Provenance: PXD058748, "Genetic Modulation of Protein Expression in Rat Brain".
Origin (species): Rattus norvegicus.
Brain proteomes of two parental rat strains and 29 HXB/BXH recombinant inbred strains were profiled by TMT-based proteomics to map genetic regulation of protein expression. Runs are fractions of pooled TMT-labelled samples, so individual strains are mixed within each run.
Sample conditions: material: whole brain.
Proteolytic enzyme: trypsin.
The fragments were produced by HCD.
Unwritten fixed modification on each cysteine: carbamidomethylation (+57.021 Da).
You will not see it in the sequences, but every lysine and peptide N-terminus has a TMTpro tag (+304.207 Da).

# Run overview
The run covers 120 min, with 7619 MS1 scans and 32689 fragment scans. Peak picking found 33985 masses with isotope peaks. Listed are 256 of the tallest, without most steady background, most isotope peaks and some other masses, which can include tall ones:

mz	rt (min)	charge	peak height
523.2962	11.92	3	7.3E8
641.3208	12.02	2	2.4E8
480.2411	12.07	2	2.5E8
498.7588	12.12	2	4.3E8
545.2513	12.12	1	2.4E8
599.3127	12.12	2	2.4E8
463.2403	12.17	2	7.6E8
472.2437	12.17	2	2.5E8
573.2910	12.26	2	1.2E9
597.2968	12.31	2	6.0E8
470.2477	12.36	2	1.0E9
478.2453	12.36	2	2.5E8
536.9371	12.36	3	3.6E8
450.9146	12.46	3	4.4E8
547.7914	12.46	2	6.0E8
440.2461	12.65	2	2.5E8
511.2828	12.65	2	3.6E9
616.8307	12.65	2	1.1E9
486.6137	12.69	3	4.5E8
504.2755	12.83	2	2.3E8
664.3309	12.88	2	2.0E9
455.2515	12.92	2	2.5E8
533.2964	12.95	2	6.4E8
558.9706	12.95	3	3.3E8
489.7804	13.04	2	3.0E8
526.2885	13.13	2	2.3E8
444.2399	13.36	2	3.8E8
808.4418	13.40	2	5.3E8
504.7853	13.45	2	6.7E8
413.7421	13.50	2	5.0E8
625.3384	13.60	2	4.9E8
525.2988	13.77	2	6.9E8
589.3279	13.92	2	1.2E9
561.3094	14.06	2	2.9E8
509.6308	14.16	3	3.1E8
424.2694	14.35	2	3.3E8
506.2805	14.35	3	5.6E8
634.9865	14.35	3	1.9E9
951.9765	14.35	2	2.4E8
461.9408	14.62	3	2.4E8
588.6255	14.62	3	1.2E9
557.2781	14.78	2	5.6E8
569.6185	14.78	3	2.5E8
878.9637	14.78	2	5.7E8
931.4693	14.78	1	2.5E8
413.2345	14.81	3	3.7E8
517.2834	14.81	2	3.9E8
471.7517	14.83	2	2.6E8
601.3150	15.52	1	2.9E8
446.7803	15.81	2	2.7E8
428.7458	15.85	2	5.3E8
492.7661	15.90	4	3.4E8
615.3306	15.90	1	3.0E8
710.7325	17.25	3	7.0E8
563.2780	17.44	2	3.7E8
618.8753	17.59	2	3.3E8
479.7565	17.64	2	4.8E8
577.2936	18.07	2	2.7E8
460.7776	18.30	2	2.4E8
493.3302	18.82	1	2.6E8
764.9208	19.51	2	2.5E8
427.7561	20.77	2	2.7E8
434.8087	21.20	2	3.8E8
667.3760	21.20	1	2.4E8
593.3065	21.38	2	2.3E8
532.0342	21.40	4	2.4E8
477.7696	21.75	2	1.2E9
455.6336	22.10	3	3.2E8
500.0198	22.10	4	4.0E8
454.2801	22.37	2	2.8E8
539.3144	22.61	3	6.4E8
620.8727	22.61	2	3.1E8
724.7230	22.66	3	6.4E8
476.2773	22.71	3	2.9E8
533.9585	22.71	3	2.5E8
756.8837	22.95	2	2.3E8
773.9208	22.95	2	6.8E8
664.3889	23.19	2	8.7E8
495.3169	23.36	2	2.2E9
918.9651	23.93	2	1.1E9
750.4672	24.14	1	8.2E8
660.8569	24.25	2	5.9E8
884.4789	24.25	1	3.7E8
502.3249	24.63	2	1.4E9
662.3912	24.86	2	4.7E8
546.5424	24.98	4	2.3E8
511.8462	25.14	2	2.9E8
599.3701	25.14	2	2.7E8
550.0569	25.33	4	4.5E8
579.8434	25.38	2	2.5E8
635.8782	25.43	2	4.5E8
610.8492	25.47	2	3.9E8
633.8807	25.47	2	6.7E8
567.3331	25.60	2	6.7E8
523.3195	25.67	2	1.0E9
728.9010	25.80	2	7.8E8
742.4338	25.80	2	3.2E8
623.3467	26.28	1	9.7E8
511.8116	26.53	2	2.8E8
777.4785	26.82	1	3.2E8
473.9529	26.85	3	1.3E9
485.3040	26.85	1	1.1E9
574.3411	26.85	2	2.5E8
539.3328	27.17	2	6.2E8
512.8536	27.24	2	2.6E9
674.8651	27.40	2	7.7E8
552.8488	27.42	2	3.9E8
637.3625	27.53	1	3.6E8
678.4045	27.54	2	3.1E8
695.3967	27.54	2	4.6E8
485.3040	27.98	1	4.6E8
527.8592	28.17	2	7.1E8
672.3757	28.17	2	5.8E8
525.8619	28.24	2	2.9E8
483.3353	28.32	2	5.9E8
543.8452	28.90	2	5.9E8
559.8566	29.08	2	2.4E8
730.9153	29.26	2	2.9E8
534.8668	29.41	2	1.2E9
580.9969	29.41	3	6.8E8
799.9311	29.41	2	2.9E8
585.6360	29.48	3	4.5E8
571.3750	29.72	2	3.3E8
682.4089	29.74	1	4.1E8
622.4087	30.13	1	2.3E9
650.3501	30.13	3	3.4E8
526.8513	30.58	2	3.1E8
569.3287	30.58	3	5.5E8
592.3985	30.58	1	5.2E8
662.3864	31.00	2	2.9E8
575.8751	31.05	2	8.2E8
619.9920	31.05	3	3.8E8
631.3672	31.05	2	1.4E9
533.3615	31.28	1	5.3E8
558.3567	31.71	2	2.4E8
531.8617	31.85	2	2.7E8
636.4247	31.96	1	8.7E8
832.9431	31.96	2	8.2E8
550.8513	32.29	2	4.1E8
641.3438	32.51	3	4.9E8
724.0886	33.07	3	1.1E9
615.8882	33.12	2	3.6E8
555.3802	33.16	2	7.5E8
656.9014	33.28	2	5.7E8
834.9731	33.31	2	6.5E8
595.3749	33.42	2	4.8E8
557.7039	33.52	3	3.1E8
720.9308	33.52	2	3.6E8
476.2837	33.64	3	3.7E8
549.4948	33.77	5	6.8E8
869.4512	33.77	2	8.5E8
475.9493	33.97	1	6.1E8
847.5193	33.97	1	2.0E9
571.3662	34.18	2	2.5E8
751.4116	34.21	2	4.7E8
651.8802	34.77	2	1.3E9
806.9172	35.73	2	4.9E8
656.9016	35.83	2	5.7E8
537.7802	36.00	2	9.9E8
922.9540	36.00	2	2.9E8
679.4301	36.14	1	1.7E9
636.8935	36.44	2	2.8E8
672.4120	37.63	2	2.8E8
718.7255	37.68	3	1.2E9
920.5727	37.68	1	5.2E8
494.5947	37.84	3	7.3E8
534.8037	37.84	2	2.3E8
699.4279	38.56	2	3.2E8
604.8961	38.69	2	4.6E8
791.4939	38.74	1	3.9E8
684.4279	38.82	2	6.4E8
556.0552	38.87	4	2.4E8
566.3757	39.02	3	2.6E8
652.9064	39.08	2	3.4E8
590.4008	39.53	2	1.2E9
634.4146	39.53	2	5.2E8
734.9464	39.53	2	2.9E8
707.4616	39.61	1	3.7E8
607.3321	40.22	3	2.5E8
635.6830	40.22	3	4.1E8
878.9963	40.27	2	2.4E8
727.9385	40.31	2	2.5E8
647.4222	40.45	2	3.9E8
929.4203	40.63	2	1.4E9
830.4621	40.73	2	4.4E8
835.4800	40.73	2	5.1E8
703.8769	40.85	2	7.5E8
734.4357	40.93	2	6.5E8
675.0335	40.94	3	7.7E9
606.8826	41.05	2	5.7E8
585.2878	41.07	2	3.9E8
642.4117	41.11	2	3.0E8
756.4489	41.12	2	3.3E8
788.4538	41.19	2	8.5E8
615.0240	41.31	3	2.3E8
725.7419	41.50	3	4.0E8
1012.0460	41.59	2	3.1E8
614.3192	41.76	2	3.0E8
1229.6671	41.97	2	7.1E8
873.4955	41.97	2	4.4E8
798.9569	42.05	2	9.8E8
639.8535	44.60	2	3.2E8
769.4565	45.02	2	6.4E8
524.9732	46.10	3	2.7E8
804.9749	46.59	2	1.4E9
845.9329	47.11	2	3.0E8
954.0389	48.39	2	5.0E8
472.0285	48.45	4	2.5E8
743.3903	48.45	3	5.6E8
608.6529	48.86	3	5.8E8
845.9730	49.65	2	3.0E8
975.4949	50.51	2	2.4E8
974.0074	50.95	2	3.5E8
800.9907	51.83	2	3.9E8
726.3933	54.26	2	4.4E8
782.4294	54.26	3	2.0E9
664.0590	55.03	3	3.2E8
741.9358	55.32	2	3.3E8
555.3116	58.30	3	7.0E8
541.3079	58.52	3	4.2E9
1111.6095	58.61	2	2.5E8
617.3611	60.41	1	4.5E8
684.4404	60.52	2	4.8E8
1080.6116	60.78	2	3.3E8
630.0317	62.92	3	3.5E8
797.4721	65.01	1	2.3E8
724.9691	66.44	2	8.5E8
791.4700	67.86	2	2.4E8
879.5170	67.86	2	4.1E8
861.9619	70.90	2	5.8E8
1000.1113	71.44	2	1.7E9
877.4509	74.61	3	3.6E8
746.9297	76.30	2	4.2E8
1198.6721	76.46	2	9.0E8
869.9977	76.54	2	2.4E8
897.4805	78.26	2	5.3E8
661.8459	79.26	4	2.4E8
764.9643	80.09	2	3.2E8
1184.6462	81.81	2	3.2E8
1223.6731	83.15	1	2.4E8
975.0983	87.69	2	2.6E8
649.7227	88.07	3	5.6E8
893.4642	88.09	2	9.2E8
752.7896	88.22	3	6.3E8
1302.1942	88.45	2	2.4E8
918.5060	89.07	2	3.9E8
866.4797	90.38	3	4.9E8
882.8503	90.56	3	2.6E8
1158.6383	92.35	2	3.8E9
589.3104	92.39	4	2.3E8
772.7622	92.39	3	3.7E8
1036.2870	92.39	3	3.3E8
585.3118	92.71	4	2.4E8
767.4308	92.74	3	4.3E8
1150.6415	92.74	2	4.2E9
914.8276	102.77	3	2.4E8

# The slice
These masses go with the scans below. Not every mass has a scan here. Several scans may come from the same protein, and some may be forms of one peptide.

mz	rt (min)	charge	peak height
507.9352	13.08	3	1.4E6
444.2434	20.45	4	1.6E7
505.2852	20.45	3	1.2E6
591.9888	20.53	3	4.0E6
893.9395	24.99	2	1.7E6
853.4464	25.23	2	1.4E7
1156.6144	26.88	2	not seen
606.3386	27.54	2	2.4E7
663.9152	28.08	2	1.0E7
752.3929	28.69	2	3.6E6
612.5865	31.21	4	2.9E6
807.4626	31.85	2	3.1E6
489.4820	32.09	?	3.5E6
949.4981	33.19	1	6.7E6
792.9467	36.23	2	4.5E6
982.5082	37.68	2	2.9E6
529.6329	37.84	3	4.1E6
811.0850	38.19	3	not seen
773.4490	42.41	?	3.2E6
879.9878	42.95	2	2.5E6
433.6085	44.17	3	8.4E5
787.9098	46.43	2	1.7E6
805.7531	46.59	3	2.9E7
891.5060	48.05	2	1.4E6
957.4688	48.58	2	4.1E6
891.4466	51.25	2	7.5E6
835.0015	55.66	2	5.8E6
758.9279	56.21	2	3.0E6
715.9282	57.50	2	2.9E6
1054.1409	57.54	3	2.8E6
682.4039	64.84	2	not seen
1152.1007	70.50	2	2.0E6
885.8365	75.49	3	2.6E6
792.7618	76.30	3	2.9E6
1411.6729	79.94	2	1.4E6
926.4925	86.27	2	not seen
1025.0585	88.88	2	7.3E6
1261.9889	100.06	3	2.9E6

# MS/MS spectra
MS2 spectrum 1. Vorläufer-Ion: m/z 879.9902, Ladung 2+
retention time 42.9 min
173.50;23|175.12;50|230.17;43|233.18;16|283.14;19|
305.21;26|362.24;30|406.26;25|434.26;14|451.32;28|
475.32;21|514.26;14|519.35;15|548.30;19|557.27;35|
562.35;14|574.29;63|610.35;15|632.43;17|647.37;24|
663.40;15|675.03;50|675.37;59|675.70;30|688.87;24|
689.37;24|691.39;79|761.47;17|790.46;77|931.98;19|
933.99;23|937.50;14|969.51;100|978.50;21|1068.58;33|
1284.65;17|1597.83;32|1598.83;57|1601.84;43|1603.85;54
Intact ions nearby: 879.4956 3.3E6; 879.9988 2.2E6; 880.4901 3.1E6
Assigned peaks: 175.12 = y1, 283.14 = internal PQG, 305.21 = tag ion, 362.24 = b1, 475.32 = b2, 557.27 = y5-NH3, 562.35 = b3, 574.29 = y5, 663.40 = a4, 691.39 = b4, 790.46 = b5, 969.51 = y9, 1068.58 = y10, 1284.65 = y12
Proposed sequence: GLSEVPQGIPSNTR
Confidence: 99%
From: Leucine-rich repeat-containing protein 4 (Lrrc4, Q45R42)

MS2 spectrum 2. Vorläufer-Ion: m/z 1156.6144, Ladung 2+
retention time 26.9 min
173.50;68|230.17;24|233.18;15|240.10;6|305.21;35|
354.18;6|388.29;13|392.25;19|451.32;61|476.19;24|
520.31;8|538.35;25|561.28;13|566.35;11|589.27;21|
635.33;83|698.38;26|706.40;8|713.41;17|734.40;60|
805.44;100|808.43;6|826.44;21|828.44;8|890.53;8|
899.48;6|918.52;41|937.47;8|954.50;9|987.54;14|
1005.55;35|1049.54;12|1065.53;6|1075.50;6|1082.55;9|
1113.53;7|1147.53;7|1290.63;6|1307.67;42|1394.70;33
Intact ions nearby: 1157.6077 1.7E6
Assigned peaks: 305.21 = tag ion, 354.18 = internal PQQ, 392.25 = b1, 451.32 = y1, 520.31 = b2, 538.35 = y2, 635.33 = b3, 698.38 = y3, 706.40 = a4, 734.40 = b4, 805.44 = b5, 808.43 = y4-H2O, 826.44 = y4, 890.53 = a6, 918.52 = b6, 937.47 = y5-NH3, 954.50 = y5, 987.54 = b7-H2O, 1005.55 = b7, 1065.53 = y6-NH3, 1082.55 = y6, 1290.63 = y8-NH3, 1307.67 = y8, 1394.70 = y9
Proposed sequence: SQDVAISPQQQQCSK
Confidence: 99%
From: Enhancer of mRNA-decapping protein 3 (Edc3, F1M7Z1)

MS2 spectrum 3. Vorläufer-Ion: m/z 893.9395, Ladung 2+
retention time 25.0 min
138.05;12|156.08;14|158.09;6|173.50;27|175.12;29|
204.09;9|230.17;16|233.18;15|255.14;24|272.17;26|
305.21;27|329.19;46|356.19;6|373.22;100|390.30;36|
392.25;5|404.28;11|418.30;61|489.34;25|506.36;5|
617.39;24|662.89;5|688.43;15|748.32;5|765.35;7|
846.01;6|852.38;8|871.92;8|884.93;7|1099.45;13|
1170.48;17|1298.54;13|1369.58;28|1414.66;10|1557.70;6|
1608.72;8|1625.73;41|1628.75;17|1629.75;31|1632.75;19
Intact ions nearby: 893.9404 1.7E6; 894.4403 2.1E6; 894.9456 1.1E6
Assigned peaks: 158.09 = y1-NH3, 175.12 = y1, 255.14 = y2-NH3, 272.17 = y2, 305.21 = tag ion, 356.19 = y3-NH3, 373.22 = y3, 390.30 = a1, 418.30 = b1, 489.34 = b2, 617.39 = b3, 688.43 = b4, 748.32 = y6-NH3, 765.35 = y6, 852.38 = y7, 884.93 = precursor-H2O²⁺, 1099.45 = y9, 1170.48 = y10, 1298.54 = y11, 1369.58 = y12, 1414.66 = b10
Proposed sequence: LAQASCSNYDTPR
Confidence: 99%
From: Shisa family member 7 (Shisa7, D3ZPJ0)

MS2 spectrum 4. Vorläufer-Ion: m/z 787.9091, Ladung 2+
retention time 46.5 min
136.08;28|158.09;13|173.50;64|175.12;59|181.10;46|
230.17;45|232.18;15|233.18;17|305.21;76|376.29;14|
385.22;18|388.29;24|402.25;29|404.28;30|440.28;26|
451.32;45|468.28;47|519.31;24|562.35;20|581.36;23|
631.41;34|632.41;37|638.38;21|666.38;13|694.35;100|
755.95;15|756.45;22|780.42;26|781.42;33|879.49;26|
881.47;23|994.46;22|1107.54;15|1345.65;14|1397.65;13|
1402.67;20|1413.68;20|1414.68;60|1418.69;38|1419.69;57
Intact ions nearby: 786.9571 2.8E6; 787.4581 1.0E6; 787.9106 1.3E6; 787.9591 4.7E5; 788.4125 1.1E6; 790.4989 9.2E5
Assigned peaks: 136.08 = imm. Y, 158.09 = y1-NH3, 175.12 = y1, 305.21 = tag ion, 385.22 = y3-NH3, 402.25 = y3, 440.28 = a1, 468.28 = b1, 581.36 = b2, 638.38 = b3, 694.35 = y5, 881.47 = b5, 994.46 = y8, 1107.54 = y9
Proposed sequence: YLGQDYENLR
Confidence: 99%
From: Calpain-1 catalytic subunit (Capn1, P97571)

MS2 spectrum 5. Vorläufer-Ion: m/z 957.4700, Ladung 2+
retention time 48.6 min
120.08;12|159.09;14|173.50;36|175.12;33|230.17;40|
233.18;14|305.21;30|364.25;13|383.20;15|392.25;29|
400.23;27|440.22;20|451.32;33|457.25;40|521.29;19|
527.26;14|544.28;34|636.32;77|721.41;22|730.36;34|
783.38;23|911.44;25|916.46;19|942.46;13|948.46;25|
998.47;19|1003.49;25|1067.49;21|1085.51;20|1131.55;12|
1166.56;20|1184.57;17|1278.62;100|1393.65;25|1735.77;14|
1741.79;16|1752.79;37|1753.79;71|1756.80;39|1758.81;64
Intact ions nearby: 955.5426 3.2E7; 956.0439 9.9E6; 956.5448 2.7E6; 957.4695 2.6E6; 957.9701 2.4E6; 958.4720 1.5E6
Assigned peaks: 120.08 = imm. F, 159.09 = imm. W, 175.12 = y1, 305.21 = tag ion, 364.25 = a1, 383.20 = y4-NH3, 392.25 = b1, 400.23 = y4, 440.22 = y5-NH3, 457.25 = y5, 521.29 = b2, 527.26 = y6-NH3, 544.28 = y6, 636.32 = b3, 730.36 = y7, 783.38 = b4, 911.44 = b5, 916.46 = y9, 948.46 = precursor-H2O²⁺, 998.47 = b6, 1003.49 = y10, 1067.49 = b7-H2O, 1085.51 = b7, 1131.55 = y11, 1166.56 = b8-H2O, 1184.57 = b8, 1278.62 = y12, 1393.65 = y13
Proposed sequence: SEDFQSSVWSGPAGR
Confidence: 99%
From: Elongation factor-like GTPase 1 (Efl1, A6JCK4)

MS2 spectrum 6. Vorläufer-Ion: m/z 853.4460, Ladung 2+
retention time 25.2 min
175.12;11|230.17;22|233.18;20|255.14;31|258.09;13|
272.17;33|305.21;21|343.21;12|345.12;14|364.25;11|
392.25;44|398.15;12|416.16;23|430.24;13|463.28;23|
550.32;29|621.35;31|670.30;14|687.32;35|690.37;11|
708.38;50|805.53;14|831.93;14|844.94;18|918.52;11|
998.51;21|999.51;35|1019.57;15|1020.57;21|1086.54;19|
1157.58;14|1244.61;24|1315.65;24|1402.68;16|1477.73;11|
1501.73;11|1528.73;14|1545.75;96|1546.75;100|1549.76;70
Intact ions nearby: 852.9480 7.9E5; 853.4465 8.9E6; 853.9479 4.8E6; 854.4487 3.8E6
Assigned peaks: 175.12 = y1, 255.14 = y2-NH3, 258.09 = internal PC, 272.17 = y2, 305.21 = tag ion, 343.21 = y3, 345.12 = internal PCS, 364.25 = a1, 392.25 = b1, 416.16 = internal PCSA, 430.24 = y4, 463.28 = b2, 550.32 = b3, 621.35 = b4, 670.30 = y6-NH3, 687.32 = y6, 690.37 = b5-H2O, 708.38 = b5, 918.52 = b7, 998.51 = y9, 1019.57 = b8
Proposed sequence: SASASPLTPCSAPR
Confidence: 99%
From: MAP7 domain-containing protein 1 (Map7d1, A0A8I5ZM56)

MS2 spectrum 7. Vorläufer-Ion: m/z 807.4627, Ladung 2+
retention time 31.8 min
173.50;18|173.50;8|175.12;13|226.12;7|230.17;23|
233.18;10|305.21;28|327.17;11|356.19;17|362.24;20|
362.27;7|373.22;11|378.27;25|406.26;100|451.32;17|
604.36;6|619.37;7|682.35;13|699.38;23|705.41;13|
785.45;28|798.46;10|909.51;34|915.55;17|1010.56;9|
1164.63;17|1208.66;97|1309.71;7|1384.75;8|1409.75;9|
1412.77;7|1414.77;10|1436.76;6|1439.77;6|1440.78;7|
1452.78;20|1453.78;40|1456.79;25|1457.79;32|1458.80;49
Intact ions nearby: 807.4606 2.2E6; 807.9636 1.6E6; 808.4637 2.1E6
Assigned peaks: 175.12 = y1, 226.12 = internal PQ, 305.21 = tag ion, 327.17 = internal PQT, 356.19 = y3-NH3, 373.22 = y3, 378.27 = a1, 406.26 = b1, 604.36 = b3, 682.35 = y6-NH3, 699.38 = y6, 705.41 = b4, 798.46 = precursor-H2O²⁺, 909.51 = y8, 915.55 = b6, 1010.56 = y9, 1208.66 = y11
Proposed sequence: TPTTPLPQTPTR
Confidence: 99%
From: Fibroblast growth factor receptor substrate 2 (Frs2, A0A8I6A9E6)

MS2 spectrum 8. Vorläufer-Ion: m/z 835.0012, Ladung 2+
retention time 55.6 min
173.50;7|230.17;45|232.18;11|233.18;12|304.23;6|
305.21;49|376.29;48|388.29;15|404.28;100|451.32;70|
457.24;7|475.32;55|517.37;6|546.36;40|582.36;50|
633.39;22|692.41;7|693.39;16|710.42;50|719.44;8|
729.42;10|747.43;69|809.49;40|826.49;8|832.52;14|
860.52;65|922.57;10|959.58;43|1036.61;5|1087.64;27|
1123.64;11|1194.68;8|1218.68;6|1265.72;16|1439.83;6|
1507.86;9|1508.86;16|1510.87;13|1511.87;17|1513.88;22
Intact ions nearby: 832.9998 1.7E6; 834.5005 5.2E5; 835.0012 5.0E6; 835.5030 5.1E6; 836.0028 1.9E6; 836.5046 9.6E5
Assigned peaks: 305.21 = tag ion, 376.29 = a1, 404.28 = b1, 451.32 = y1, 475.32 = b2, 546.36 = b3, 582.36 = y2, 633.39 = b4, 692.41 = y3-H2O, 693.39 = y3-NH3, 710.42 = y3, 719.44 = a5, 729.42 = b5-H2O, 747.43 = b5, 809.49 = y4, 826.49 = precursor-NH3²⁺, 832.52 = a6, 860.52 = b6, 922.57 = y5, 959.58 = b7, 1036.61 = y6, 1087.64 = b8, 1123.64 = y7, 1194.68 = y8, 1218.68 = b9, 1265.72 = y9
Proposed sequence: VAASNIVQMK
Confidence: 99%
From: Proteasome subunit beta type-2 (Psmb2, P40307)

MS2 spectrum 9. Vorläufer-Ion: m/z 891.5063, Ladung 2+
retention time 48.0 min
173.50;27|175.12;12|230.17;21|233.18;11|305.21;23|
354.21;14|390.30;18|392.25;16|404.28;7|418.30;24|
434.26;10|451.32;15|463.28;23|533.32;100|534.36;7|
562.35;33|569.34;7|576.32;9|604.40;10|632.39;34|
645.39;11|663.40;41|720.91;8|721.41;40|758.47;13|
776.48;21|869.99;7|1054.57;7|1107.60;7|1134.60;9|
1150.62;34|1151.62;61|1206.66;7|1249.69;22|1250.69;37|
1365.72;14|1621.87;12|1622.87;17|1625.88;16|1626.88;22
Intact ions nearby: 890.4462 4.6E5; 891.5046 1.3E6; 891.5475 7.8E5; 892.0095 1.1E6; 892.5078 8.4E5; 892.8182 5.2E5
Assigned peaks: 175.12 = y1, 305.21 = tag ion, 354.21 = y3-NH3, 390.30 = a1, 418.30 = b1, 533.32 = b2, 569.34 = y5, 604.40 = a3, 632.39 = b3, 1150.62 = y11, 1249.69 = y12
Proposed sequence: IDVPPTANTPTPVR
Confidence: 90%
From: ArfGAP with GTPase domain, ankyrin repeat and PH domain 1 (Agap1, A0ABK0LSI4)

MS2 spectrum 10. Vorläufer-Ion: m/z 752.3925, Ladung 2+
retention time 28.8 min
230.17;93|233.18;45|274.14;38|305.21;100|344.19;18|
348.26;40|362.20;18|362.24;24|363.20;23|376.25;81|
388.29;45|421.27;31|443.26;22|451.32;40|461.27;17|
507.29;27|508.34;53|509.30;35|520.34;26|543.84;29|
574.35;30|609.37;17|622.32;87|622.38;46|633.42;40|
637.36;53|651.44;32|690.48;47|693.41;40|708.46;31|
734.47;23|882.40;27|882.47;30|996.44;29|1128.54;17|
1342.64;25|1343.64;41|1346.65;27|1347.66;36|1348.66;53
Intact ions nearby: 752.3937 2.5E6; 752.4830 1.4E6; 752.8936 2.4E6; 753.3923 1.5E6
Assigned peaks: 305.21 = tag ion, 348.26 = a1, 376.25 = b1, 451.32 = y1, 507.29 = b2, 508.34 = y2, 622.32 = b3, 622.38 = y3, 882.40 = b5, 882.47 = y5, 996.44 = b6, 1128.54 = y7
Proposed sequence: AMDEMNGK
Confidence: 99%
From: Heterogeneous nuclear ribonucleoprotein Q (Hnrnpr, Q566E4)

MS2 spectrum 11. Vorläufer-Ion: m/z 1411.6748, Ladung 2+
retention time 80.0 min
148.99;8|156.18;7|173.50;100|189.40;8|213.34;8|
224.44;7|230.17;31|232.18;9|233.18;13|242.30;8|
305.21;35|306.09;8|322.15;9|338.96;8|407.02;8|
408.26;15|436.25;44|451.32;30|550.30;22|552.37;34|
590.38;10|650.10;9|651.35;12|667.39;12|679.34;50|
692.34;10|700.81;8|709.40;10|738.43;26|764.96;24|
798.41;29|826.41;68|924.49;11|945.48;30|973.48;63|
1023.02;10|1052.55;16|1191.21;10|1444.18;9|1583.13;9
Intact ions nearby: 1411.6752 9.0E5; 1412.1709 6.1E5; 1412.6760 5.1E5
Assigned peaks: 305.21 = tag ion, 408.26 = a1, 436.25 = b1, 451.32 = y1, 550.30 = b2, 552.37 = y2, 651.35 = a3, 667.39 = y3, 679.34 = b3, 738.43 = y4, 798.41 = a4, 826.41 = b4, 924.49 = y6, 945.48 = a5, 973.48 = b5, 1052.55 = y8
Proposed sequence: MNEFFPIDDNNEGAADADTK
Confidence: 99%
From: Mono-ADP ribosylhydrolase 2 (Macrod2, A0A8I5ZYG2)

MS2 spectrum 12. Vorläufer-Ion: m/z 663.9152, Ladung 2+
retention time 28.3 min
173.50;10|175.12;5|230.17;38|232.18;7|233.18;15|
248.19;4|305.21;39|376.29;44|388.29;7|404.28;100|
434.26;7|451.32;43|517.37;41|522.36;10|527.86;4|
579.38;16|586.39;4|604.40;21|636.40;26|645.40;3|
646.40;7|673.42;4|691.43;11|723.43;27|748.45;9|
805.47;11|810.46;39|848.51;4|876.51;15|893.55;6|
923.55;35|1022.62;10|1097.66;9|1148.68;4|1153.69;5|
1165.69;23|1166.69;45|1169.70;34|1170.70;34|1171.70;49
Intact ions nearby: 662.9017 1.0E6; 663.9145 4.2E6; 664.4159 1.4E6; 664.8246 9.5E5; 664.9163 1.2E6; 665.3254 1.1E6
Assigned peaks: 305.21 = tag ion, 376.29 = a1, 404.28 = b1, 451.32 = y1, 517.37 = b2, 522.36 = y2, 579.38 = y3, 586.39 = b3-H2O, 604.40 = b3, 636.40 = y4, 673.42 = b4-H2O, 691.43 = b4, 723.43 = y5, 748.45 = b5, 805.47 = b6, 810.46 = y6, 848.51 = a7, 876.51 = b7, 923.55 = y7
Proposed sequence: VLSSGGAK
Confidence: 99%
From: Agrin (Agrn, P25304)

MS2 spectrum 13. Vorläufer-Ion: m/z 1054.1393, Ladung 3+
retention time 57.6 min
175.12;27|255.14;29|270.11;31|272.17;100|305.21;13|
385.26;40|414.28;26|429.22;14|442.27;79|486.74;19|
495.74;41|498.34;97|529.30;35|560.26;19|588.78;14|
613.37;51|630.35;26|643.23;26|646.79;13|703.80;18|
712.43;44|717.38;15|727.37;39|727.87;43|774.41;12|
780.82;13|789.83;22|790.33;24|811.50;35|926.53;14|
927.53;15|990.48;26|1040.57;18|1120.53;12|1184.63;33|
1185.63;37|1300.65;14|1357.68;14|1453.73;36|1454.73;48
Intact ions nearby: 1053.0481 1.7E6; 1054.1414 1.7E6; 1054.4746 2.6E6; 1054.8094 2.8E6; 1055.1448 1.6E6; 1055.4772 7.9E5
Assigned peaks: 175.12 = y1, 255.14 = y2-NH3, 270.11 = internal PGD, 272.17 = y2, 305.21 = tag ion, 385.26 = y3, 414.28 = a1, 429.22 = b6-H2O²⁺, 442.27 = b1, 486.74 = b7-H2O²⁺, 495.74 = b7²⁺, 498.34 = y4, 529.30 = b2, 560.26 = b8²⁺, 588.78 = b9²⁺, 613.37 = y5, 630.35 = b3, 703.80 = b11²⁺, 712.43 = y6, 717.38 = b4, 727.37 = y14²⁺, 727.87 = y14²⁺ isotope, 774.41 = b5, 780.82 = b13-H2O²⁺, 789.83 = b13²⁺, 790.33 = b13²⁺ isotope, 811.50 = y7, 926.53 = y8, 927.53 = y8 isotope, 990.48 = b7, 1040.57 = y9, 1184.63 = y11, 1185.63 = y11 isotope, 1453.73 = y14, 1454.73 = y14 isotope
Proposed sequence: HSTSGTDEGDDGDEPGDGSNDVVDLLPR
Confidence: 99%
From: Cytoskeleton-associated protein 5 (Ckap5, A0A8I6ALB1)

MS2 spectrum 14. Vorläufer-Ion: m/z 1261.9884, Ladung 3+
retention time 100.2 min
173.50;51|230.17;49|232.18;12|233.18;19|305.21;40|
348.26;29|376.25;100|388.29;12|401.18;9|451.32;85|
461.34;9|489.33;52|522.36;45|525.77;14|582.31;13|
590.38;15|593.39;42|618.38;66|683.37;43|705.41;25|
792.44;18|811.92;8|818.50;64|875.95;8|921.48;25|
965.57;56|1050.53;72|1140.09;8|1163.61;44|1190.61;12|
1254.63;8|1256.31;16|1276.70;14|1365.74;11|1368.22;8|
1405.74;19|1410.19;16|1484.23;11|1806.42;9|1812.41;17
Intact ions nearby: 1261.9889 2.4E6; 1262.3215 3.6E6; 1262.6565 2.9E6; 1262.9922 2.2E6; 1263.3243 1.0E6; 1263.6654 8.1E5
Assigned peaks: 305.21 = tag ion, 348.26 = a1, 376.25 = b1, 401.18 = internal DRE, 451.32 = y1, 461.34 = a2, 489.33 = b2, 522.36 = y2, 590.38 = a3, 593.39 = y3, 618.38 = b3, 683.37 = y9²⁺, 705.41 = b4, 792.44 = b5, 811.92 = y12²⁺, 818.50 = y5, 875.95 = y13²⁺, 921.48 = b6, 965.57 = y6, 1050.53 = b7, 1163.61 = b8, 1254.63 = y20²⁺, 1256.31 = precursor-NH3³⁺, 1276.70 = b9, 1365.74 = y9, 1405.74 = b10, 1410.19 = b23²⁺
Proposed sequence: ALESSEELLETANQTLQAADREDFPQAAK
Confidence: 99%
From: Fibronectin type III and SPRY domain-containing protein 1 (Fsd1, A0A9K3Y875)

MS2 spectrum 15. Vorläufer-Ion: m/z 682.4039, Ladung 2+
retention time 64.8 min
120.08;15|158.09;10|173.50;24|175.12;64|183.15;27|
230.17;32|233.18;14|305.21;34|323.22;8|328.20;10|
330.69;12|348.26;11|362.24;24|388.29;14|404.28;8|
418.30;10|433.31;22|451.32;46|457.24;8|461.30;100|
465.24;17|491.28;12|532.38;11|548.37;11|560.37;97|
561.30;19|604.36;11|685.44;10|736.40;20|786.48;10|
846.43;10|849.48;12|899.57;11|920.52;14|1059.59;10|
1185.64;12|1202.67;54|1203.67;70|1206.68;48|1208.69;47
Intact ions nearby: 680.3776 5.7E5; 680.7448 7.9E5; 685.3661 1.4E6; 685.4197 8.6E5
Assigned peaks: 158.09 = y1-NH3, 175.12 = y1, 305.21 = tag ion, 328.20 = y3-NH3, 465.24 = b1, 685.44 = y7, 736.40 = b4, 786.48 = y8, 849.48 = b5, 899.57 = y9, 920.52 = b6
Proposed sequence: CLTGLAVGLR
Confidence: 95%
From: Cytoskeleton-associated protein 5 (Ckap5, A0A8I6ALB1)

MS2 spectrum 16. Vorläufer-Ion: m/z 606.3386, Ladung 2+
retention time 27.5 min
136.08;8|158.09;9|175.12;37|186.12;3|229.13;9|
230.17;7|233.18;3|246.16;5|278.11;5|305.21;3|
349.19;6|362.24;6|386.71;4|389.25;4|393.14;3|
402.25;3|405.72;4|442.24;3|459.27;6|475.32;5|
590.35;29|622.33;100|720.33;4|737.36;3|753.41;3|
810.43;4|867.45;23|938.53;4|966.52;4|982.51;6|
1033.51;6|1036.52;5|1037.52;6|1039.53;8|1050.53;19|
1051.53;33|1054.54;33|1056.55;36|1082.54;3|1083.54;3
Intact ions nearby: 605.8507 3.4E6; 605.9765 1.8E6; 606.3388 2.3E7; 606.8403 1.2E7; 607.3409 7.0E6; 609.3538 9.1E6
Assigned peaks: 136.08 = imm. Y, 158.09 = y1-NH3, 175.12 = y1, 229.13 = y2-NH3, 246.16 = y2, 278.11 = internal YGG, 305.21 = tag ion, 362.24 = b1, 393.14 = internal DYGG, 402.25 = y4, 442.24 = y5-NH3, 459.27 = y5, 475.32 = b2, 590.35 = b3, 622.33 = y6, 720.33 = y7-NH3, 737.36 = y7, 753.41 = b4, 810.43 = b5, 867.45 = b6, 938.53 = a7, 966.52 = b7
Proposed sequence: GLDYGGVAR
Confidence: 99%
From: HECT-type E3 ubiquitin transferase (Nedd4l, A0A0G2JUY1)

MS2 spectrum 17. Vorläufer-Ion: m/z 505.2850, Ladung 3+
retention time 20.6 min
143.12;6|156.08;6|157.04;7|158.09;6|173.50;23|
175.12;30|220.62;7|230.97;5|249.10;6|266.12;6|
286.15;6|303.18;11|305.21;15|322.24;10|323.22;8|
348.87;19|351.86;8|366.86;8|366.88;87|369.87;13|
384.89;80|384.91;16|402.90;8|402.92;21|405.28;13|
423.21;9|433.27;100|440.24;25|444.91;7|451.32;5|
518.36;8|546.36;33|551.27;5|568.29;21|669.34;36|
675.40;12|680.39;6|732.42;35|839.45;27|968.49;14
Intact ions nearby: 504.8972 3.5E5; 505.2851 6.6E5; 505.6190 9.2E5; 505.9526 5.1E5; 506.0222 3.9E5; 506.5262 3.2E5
Assigned peaks: 158.09 = y1-NH3, 175.12 = y1, 220.62 = y3²⁺, 266.12 = internal QH, 286.15 = y2-NH3, 303.18 = y2, 305.21 = tag ion, 405.28 = a1, 423.21 = y3-NH3, 433.27 = b1, 440.24 = y3, 518.36 = a2, 546.36 = b2, 551.27 = y4-NH3, 568.29 = y4, 669.34 = y5, 675.40 = b3, 732.42 = b4, 839.45 = y7, 968.49 = y8
Proposed sequence: QIEGLTQHQR
Confidence: 99%
From: Zinc finger protein 37 (Zfp37, O88553)

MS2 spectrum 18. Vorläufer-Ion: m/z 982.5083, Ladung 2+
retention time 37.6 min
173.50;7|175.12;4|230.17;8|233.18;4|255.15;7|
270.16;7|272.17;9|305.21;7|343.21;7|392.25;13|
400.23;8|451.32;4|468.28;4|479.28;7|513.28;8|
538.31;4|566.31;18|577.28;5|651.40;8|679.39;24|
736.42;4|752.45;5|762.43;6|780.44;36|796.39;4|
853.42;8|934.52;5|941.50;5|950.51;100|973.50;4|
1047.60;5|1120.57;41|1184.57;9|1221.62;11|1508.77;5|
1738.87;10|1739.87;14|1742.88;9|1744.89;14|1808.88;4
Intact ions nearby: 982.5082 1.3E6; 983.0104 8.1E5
Assigned peaks: 175.12 = y1, 255.15 = y2-NH3, 272.17 = y2, 305.21 = tag ion, 343.21 = y3, 392.25 = b1, 479.28 = b2, 513.28 = y5-CH4SO, 538.31 = a3, 566.31 = b3, 577.28 = y5, 651.40 = a4, 679.39 = b4, 752.45 = a5, 762.43 = b5-H2O, 780.44 = b5, 796.39 = y8-CH4SO, 853.42 = y9-CH4SO, 934.52 = b7, 950.51 = precursor-CH4SO²⁺, 973.50 = precursor-H2O²⁺, 1047.60 = b8, 1120.57 = y12-CH4SO, 1184.57 = y12, 1221.62 = y13-CH4SO, 1508.77 = y16-CH4SO
Proposed sequence: SSSLTPGLGGPESM(ox)APR
Confidence: 99%
From: Shisa family member 7 (Shisa7, D3ZPJ0)

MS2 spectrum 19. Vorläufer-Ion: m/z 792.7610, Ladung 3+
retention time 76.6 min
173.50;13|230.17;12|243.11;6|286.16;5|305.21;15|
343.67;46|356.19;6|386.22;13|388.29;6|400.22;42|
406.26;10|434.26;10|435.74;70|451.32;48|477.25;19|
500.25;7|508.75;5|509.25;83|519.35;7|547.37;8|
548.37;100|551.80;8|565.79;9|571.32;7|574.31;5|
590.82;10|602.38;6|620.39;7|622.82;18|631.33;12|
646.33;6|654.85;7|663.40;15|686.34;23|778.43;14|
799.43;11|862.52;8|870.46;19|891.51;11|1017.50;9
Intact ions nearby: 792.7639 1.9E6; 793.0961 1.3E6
Assigned peaks: 243.11 = internal NQ, 286.16 = b2²⁺, 305.21 = tag ion, 343.67 = b3²⁺, 356.19 = internal INQ, 400.22 = b4²⁺, 406.26 = a1, 434.26 = b1, 435.74 = b5²⁺, 451.32 = y1, 500.25 = b6-H2O²⁺, 509.25 = b6²⁺, 548.37 = y2, 565.79 = b7²⁺, 571.32 = b2, 622.82 = b8²⁺, 663.40 = y3, 686.34 = b3, 778.43 = y4, 799.43 = b4, 870.46 = b5, 891.51 = y5, 1017.50 = b6
Proposed sequence: EHDLAM(ox)INQLLDDPK
Confidence: 99%
From: Interactor protein for cytohesin exchange factors 1 (Ipcef1, Q80VL0)

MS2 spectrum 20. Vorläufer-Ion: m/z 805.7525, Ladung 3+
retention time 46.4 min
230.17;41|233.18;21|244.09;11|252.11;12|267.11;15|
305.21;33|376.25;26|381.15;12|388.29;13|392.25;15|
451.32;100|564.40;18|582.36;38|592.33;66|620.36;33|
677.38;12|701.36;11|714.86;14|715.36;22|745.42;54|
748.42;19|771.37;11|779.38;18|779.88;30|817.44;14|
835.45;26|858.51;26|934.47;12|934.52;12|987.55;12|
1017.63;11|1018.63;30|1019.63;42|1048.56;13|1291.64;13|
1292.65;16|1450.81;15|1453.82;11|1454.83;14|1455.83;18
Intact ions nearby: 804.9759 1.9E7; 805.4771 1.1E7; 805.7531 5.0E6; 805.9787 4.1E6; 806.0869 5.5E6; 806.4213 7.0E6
Assigned peaks: 244.09 = internal NE, 252.11 = internal NH, 267.11 = internal HE, 305.21 = tag ion, 381.15 = internal ENH, 392.25 = b1, 451.32 = y1, 582.36 = y2, 620.36 = b3, 677.38 = b4, 714.86 = b11²⁺, 715.36 = b11²⁺ isotope, 745.42 = y3, 748.42 = b5, 779.38 = b12²⁺, 779.88 = b12²⁺ isotope, 817.44 = b6-H2O, 835.45 = b6, 858.51 = y4, 934.52 = b7, 987.55 = y5, 1048.56 = b8, 1291.64 = b10, 1292.65 = b10 isotope
Proposed sequence: SLDGASVNENHEIYMK
Confidence: 99%
From: Erythrocyte membrane protein band 4.1-like 3 (Epb41l3, A6KF70)

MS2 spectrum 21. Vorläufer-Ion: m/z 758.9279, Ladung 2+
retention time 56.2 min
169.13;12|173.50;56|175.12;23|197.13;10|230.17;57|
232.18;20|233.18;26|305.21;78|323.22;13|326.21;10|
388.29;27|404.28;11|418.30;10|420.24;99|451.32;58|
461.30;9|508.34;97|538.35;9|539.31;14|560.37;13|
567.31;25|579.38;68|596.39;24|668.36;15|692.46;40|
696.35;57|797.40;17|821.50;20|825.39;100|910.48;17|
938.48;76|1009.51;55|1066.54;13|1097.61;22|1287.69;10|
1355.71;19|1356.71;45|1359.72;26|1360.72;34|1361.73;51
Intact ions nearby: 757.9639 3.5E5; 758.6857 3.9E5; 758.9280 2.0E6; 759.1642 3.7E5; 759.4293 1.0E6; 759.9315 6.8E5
Assigned peaks: 305.21 = tag ion, 420.24 = b1, 451.32 = y1, 508.34 = y2, 539.31 = a2, 567.31 = b2, 579.38 = y3, 668.36 = a3, 692.46 = y4, 696.35 = b3, 797.40 = a4, 821.50 = y5, 825.39 = b4, 910.48 = a5, 938.48 = b5, 1009.51 = b6, 1066.54 = b7, 1097.61 = y7
Proposed sequence: DFEELAGK
Confidence: 99%
From: THUMP domain containing 3 (Thumpd3, A0A8I6A2Z6)

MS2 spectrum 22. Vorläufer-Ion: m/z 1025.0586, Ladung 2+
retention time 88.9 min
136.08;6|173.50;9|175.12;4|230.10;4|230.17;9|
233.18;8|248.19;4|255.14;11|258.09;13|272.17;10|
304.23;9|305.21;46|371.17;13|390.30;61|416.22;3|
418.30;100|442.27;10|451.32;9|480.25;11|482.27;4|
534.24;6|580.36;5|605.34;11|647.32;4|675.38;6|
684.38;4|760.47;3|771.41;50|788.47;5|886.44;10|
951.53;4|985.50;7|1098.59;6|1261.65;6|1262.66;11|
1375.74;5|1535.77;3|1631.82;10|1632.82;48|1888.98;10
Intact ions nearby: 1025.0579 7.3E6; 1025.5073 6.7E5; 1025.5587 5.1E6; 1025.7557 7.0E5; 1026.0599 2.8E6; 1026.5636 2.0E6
Assigned peaks: 136.08 = imm. Y, 175.12 = y1, 230.10 = internal PC-CO, 255.14 = y2-NH3, 258.09 = internal PC, 272.17 = y2, 305.21 = tag ion, 371.17 = internal PCI, 390.30 = a1, 418.30 = b1, 482.27 = y4-NH3, 534.24 = internal PCIY, 647.32 = internal PCIYL, 675.38 = b3, 684.38 = y7, 760.47 = a4, 771.41 = y8, 788.47 = b4, 886.44 = y9, 951.53 = b5, 985.50 = y10, 1098.59 = y11, 1261.65 = y12, 1631.82 = y15
Proposed sequence: LPCIYLVDSGGANLPR
Confidence: 99%
From: Methylcrotonoyl-CoA carboxylase beta chain, mitochondrial (Mccc2, Q5XIT9)

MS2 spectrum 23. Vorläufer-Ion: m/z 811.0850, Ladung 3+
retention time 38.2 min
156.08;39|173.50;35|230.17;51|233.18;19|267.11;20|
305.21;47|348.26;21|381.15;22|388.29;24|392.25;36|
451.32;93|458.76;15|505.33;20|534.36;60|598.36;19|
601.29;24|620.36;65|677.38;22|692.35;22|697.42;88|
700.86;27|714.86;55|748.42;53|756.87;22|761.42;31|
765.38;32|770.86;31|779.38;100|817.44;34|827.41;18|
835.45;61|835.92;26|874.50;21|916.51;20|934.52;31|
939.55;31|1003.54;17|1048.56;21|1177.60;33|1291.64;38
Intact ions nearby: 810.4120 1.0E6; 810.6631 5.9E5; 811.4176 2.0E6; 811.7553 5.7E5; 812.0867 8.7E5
Against scan 20, the neutral mass is about 16.00 Da heavier. Shared peaks include that scan's b5, b6, b7, b8, b10, b11²⁺, b12²⁺ and y1. Shifted by that mass: scan 20's y2 to 598.36, y3 to 761.42, y4 to 874.50, y5 to 1003.54.
Assigned peaks: 267.11 = internal HE, 305.21 = tag ion, 381.15 = internal ENH, 392.25 = b1, 451.32 = y1, 505.33 = b2, 534.36 = y2-CH4SO, 598.36 = y2, 620.36 = b3, 677.38 = b4, 692.35 = y8²⁺, 697.42 = y3-CH4SO, 714.86 = b11²⁺, 748.42 = b5, 761.42 = y3, 770.86 = b12-NH3²⁺, 779.38 = b12²⁺, 817.44 = b6-H2O, 827.41 = b13-NH3²⁺, 835.45 = b6, 835.92 = b13²⁺, 874.50 = y4, 916.51 = b7-H2O, 934.52 = b7, 939.55 = y5-CH4SO, 1003.54 = y5, 1048.56 = b8, 1177.60 = b9, 1291.64 = b10
Proposed sequence: SLDGASVNENHEIYM(ox)K
Confidence: 99%
From: Erythrocyte membrane protein band 4.1-like 3 (Epb41l3, A6KF70)

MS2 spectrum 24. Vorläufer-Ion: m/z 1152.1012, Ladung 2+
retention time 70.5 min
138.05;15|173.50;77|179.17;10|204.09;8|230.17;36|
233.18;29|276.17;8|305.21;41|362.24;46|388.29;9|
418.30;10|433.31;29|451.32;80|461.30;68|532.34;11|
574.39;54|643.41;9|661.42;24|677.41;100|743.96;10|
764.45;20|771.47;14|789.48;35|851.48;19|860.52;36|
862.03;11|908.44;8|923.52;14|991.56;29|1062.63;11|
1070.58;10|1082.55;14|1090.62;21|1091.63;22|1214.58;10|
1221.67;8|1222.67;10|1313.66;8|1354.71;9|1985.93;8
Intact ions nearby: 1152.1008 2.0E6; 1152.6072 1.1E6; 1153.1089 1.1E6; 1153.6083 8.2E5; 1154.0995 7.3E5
Assigned peaks: 305.21 = tag ion, 362.24 = b1, 433.31 = a2, 451.32 = y1, 461.30 = b2, 574.39 = b3, 643.41 = b4-H2O, 661.42 = b4, 677.41 = y3, 764.45 = y4, 771.47 = b5-H2O, 789.48 = b5, 851.48 = y5, 860.52 = b6, 991.56 = b7, 1062.63 = a8, 1082.55 = y7, 1090.62 = b8, 1091.63 = b8 isotope, 1221.67 = b9, 1222.67 = b9 isotope
Proposed sequence: GVLSQAMVMCASSPEK
Confidence: 99%
From: Aminoacyl tRNA synthetase complex-interacting multifunctional protein 1 (Aimp1, Q4G079)

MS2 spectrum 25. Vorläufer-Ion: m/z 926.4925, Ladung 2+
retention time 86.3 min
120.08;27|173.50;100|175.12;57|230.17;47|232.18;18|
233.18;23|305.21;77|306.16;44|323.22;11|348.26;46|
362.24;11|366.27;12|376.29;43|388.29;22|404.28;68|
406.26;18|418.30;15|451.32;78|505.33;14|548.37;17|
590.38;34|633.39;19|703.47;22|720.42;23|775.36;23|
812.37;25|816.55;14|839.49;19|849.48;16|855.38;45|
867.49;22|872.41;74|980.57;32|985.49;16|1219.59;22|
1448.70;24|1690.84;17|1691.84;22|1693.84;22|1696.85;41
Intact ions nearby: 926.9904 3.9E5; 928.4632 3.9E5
Assigned peaks: 120.08 = imm. F, 175.12 = y1, 305.21 = tag ion, 306.16 = y2, 376.29 = a1, 404.28 = b1, 505.33 = b2, 633.39 = b3, 720.42 = b4, 775.36 = y6, 839.49 = a5, 849.48 = b5-H2O, 855.38 = y7-NH3, 867.49 = b5, 872.41 = y7, 980.57 = b6, 985.49 = y8, 1219.59 = y10, 1448.70 = y12
Proposed sequence: VTQSFLPPGWEMR
Confidence: 99%
From: HECT-type E3 ubiquitin transferase (Nedd4l, A0A0G2JUY1)

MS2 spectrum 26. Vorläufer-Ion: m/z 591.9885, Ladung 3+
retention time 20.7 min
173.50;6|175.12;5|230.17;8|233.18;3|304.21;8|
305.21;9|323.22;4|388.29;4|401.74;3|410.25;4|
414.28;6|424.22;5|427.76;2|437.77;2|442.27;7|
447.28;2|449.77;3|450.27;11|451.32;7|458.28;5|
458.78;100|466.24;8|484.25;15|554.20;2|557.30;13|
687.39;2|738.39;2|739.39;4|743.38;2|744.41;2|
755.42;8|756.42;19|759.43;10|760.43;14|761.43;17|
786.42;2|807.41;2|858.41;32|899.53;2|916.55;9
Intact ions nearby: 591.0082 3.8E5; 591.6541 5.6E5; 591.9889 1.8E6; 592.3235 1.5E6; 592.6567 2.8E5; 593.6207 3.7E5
Assigned peaks: 304.21 = y2²⁺, 305.21 = tag ion, 401.74 = y4-NH3²⁺, 410.25 = y4²⁺, 414.28 = a1, 442.27 = b1, 449.77 = y5-H2O²⁺, 450.27 = y5-NH3²⁺, 451.32 = y1, 458.78 = y5²⁺, 466.24 = internal PPDR, 557.30 = b2, 743.38 = b3, 858.41 = b4, 899.53 = y5-NH3, 916.55 = y5
Proposed sequence: HDWDPPDRK
Confidence: 99%
From: Sorbin and SH3 domain containing 2 (Sorbs2, A0ABK0LBD9)

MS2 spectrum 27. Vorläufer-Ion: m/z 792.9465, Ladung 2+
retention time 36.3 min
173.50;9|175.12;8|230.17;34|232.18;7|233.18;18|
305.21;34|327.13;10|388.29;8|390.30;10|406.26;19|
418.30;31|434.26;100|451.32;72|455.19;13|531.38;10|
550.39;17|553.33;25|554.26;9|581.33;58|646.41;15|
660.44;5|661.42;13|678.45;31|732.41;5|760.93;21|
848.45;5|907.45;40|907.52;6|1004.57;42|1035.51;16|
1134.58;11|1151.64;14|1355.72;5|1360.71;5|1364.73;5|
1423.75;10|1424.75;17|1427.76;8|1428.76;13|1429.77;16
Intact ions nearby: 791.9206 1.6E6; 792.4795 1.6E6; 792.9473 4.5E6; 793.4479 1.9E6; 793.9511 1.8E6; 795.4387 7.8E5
Assigned peaks: 305.21 = tag ion, 327.13 = internal PND, 406.26 = a1, 434.26 = b1, 451.32 = y1, 455.19 = internal PNDQ, 550.39 = y2, 553.33 = a2, 554.26 = internal PNDQV, 581.33 = b2, 660.44 = y3-H2O, 661.42 = y3-NH3, 678.45 = y3, 907.45 = b5, 907.52 = y5, 1004.57 = y6, 1035.51 = b6, 1134.58 = b7, 1151.64 = y7
Proposed sequence: EFPNDQVK
Confidence: 99%
From: F-box protein 44 (Fbxo44, D4A6R1)

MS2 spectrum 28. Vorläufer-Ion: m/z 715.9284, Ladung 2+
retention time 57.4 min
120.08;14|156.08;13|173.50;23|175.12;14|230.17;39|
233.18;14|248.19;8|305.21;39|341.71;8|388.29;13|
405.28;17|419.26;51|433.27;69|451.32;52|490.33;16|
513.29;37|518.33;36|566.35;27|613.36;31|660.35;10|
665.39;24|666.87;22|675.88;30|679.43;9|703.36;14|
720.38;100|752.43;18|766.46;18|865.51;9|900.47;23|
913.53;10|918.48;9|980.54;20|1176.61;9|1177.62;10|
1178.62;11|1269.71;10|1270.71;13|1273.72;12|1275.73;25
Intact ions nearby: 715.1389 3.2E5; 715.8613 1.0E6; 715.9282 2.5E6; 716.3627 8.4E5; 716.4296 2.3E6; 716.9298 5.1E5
Assigned peaks: 120.08 = imm. F, 305.21 = tag ion, 419.26 = b1, 451.32 = y1, 490.33 = a2, 518.33 = b2, 566.35 = y2, 665.39 = b3, 679.43 = y3, 752.43 = b4, 766.46 = y4, 865.51 = b5, 913.53 = y5, 980.54 = b6
Proposed sequence: NVFSIDK
Confidence: 99%
From: Cadherin-15 (Cdh15, Q75NI5)

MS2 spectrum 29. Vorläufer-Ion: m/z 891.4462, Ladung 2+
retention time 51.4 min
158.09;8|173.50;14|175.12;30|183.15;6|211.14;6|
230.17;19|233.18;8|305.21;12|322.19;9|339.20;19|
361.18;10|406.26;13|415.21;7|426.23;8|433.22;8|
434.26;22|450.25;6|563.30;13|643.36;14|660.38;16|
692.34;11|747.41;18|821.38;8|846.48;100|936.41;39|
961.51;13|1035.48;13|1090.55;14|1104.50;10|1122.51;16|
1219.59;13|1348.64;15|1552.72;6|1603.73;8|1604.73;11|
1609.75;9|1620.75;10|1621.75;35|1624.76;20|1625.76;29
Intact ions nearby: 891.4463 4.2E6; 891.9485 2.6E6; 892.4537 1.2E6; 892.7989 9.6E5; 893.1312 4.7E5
Assigned peaks: 158.09 = y1-NH3, 175.12 = y1, 183.15 = internal PL-CO, 211.14 = internal PL, 305.21 = tag ion, 322.19 = y2, 339.20 = internal PLQ, 406.26 = a1, 426.23 = internal SPLQ, 433.22 = y3-NH3, 434.26 = b1, 450.25 = y3, 563.30 = b2, 643.36 = y5-NH3, 660.38 = y5, 692.34 = b3, 747.41 = y6, 821.38 = b4, 846.48 = y7, 936.41 = b5, 961.51 = y8, 1035.48 = b6, 1090.55 = y9, 1104.50 = b7-H2O, 1122.51 = b7, 1219.59 = y10, 1348.64 = y11
Proposed sequence: EEEEDVSPLQFR
Confidence: 99%
From: Elongator complex protein 1 (Elp1, Q8VHU4)

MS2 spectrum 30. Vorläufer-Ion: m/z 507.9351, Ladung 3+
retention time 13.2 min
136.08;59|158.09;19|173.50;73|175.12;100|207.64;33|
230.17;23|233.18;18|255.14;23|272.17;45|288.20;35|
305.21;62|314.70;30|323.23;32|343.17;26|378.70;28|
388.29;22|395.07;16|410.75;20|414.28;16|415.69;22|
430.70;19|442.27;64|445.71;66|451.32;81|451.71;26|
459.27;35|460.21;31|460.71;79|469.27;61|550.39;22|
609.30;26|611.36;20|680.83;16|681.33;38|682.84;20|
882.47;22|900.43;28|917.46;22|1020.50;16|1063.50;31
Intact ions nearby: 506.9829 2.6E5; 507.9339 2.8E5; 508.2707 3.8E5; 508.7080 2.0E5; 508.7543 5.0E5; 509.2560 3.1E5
Assigned peaks: 136.08 = imm. Y, 158.09 = y1-NH3, 175.12 = y1, 255.14 = y2-NH3, 272.17 = y2, 305.21 = tag ion, 314.70 = y5²⁺, 414.28 = a1, 442.27 = b1, 611.36 = y5-NH3, 900.43 = y7-NH3, 917.46 = y7, 1063.50 = y8-NH3
Proposed sequence: HYCESLRPR
Confidence: 99%
From: LIM and cysteine-rich domains protein 1 (Lmcd1, Q6AYF2)

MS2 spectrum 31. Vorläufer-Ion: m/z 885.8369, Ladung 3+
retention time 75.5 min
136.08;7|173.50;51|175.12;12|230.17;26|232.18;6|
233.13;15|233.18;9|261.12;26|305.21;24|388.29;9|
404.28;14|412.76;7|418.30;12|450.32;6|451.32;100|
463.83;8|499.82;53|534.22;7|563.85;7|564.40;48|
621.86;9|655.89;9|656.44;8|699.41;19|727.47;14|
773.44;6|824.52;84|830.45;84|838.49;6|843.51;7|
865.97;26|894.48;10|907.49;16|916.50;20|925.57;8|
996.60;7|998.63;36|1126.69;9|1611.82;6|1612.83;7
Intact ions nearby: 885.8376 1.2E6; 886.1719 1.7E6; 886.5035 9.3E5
Assigned peaks: 136.08 = imm. Y, 233.13 = internal PY-CO, 261.12 = internal PY, 305.21 = tag ion, 404.28 = b1, 412.76 = y4²⁺, 451.32 = y1, 499.82 = b6²⁺, 534.22 = internal PSSFD, 563.85 = b7²⁺, 564.40 = y2, 655.89 = b9²⁺, 656.44 = b3-NH3, 699.41 = b10²⁺, 727.47 = y3, 824.52 = y4, 830.45 = b12²⁺, 865.97 = b13²⁺, 907.49 = b14-H2O²⁺, 916.50 = b14²⁺, 925.57 = y5, 996.60 = y6, 998.63 = b6, 1126.69 = b7
Proposed sequence: VIRPLDQPSSFDATPYIK
Confidence: 99%
From: Cullin-associated NEDD8-dissociated protein 1 (Cand1, P97536)

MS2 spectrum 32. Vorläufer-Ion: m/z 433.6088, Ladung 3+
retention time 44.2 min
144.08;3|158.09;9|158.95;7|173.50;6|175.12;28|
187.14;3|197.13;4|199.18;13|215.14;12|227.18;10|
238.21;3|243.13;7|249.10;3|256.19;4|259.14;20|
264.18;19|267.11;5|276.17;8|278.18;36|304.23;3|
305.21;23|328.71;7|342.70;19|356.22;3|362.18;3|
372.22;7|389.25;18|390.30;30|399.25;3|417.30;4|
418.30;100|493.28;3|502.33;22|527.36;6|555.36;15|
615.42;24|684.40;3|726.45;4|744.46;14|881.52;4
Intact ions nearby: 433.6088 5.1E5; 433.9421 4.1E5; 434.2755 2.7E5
Assigned peaks: 158.09 = y1-NH3, 175.12 = y1, 187.14 = internal IT-CO, 197.13 = internal IT-H2O, 199.18 = internal LI-CO, 215.14 = internal IT, 227.18 = internal LI, 243.13 = internal EL, 249.10 = internal HE-H2O, 259.14 = y2-NH3, 267.11 = internal HE, 276.17 = y2, 278.18 = b2²⁺, 305.21 = tag ion, 342.70 = b3²⁺, 356.22 = internal ELI, 372.22 = y3-NH3, 389.25 = y3, 390.30 = a1, 399.25 = b4²⁺, 418.30 = b1, 493.28 = internal HELI, 502.33 = y4, 527.36 = a2, 555.36 = b2, 615.42 = y5, 684.40 = b3, 726.45 = y6-H2O, 744.46 = y6, 881.52 = y7
Proposed sequence: LHELIITR
Confidence: 99%
From: Calpain-1 catalytic subunit (Capn1, P97571)

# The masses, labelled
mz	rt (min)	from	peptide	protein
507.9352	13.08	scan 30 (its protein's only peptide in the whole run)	HYCESLRPR	Lmcd1 (rests on one peptide)
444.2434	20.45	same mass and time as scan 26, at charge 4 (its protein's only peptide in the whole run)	HDWDPPDRK	Sorbs2 (rests on one peptide)
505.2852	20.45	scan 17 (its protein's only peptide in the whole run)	QIEGLTQHQR	Zfp37 (rests on one peptide)
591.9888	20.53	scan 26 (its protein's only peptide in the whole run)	HDWDPPDRK	Sorbs2 (rests on one peptide)
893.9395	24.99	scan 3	LAQASCSNYDTPR	Shisa7
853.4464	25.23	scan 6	SASASPLTPCSAPR	Map7d1
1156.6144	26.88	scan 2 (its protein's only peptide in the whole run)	SQDVAISPQQQQCSK	Edc3 (rests on one peptide)
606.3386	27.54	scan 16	GLDYGGVAR	Nedd4l
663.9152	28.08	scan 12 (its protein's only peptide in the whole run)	VLSSGGAK	Agrn (rests on one peptide)
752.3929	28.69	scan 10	AMDEMNGK	Hnrnpr
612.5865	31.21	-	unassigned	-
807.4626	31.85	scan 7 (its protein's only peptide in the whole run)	TPTTPLPQTPTR	Frs2 (rests on one peptide)
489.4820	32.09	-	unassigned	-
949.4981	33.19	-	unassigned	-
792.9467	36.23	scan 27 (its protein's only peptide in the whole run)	EFPNDQVK	Fbxo44 (rests on one peptide)
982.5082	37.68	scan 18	SSSLTPGLGGPESM(ox)APR	Shisa7
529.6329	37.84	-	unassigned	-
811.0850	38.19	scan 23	SLDGASVNENHEIYM(ox)K	Epb41l3
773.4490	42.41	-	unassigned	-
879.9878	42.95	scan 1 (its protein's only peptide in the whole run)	GLSEVPQGIPSNTR	Lrrc4 (rests on one peptide)
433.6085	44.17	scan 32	LHELIITR	Capn1
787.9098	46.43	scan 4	YLGQDYENLR	Capn1
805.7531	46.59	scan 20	SLDGASVNENHEIYMK	Epb41l3
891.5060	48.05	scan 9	IDVPPTANTPTPVR	Agap1
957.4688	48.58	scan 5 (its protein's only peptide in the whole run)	SEDFQSSVWSGPAGR	Efl1 (rests on one peptide)
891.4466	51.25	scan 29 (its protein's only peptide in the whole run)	EEEEDVSPLQFR	Elp1 (rests on one peptide)
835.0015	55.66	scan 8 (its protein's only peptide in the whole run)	VAASNIVQMK	Psmb2 (rests on one peptide)
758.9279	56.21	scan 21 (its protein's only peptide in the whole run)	DFEELAGK	Thumpd3 (rests on one peptide)
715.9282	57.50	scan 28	NVFSIDK	Cdh15
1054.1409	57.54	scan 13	HSTSGTDEGDDGDEPGDGSNDVVDLLPR	Ckap5
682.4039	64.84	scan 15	CLTGLAVGLR	Ckap5
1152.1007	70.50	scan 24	GVLSQAMVMCASSPEK	Aimp1
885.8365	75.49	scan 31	VIRPLDQPSSFDATPYIK	Cand1
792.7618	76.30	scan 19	EHDLAM(ox)INQLLDDPK	Ipcef1
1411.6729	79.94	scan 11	MNEFFPIDDNNEGAADADTK	Macrod2
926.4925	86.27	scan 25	VTQSFLPPGWEMR	Nedd4l
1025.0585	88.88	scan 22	LPCIYLVDSGGANLPR	Mccc2
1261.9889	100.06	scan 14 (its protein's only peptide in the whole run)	ALESSEELLETANQTLQAADREDFPQAAK	Fsd1 (rests on one peptide)

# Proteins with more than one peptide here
- Scans 3 and 18: 2 peptides of Shisa family member 7 (Shisa7, D3ZPJ0). These scans cover residues 126-138 and 248-264 of its 558 residues.
- Scans 4 and 32: 2 peptides of Calpain-1 catalytic subunit (Capn1, P97571). These scans cover residues 37-46 and 654-661 of its 713 residues.
- Scans 13 and 15: 2 peptides of Cytoskeleton-associated protein 5 (Ckap5, A0A8I6ALB1). These scans cover residues 343-352 and 827-854 of its 2040 residues.
- Scans 16 and 25: 2 peptides of HECT-type E3 ubiquitin transferase (Nedd4l, A0A0G2JUY1). These scans cover residues 740-752 and 903-911 of its 1221 residues.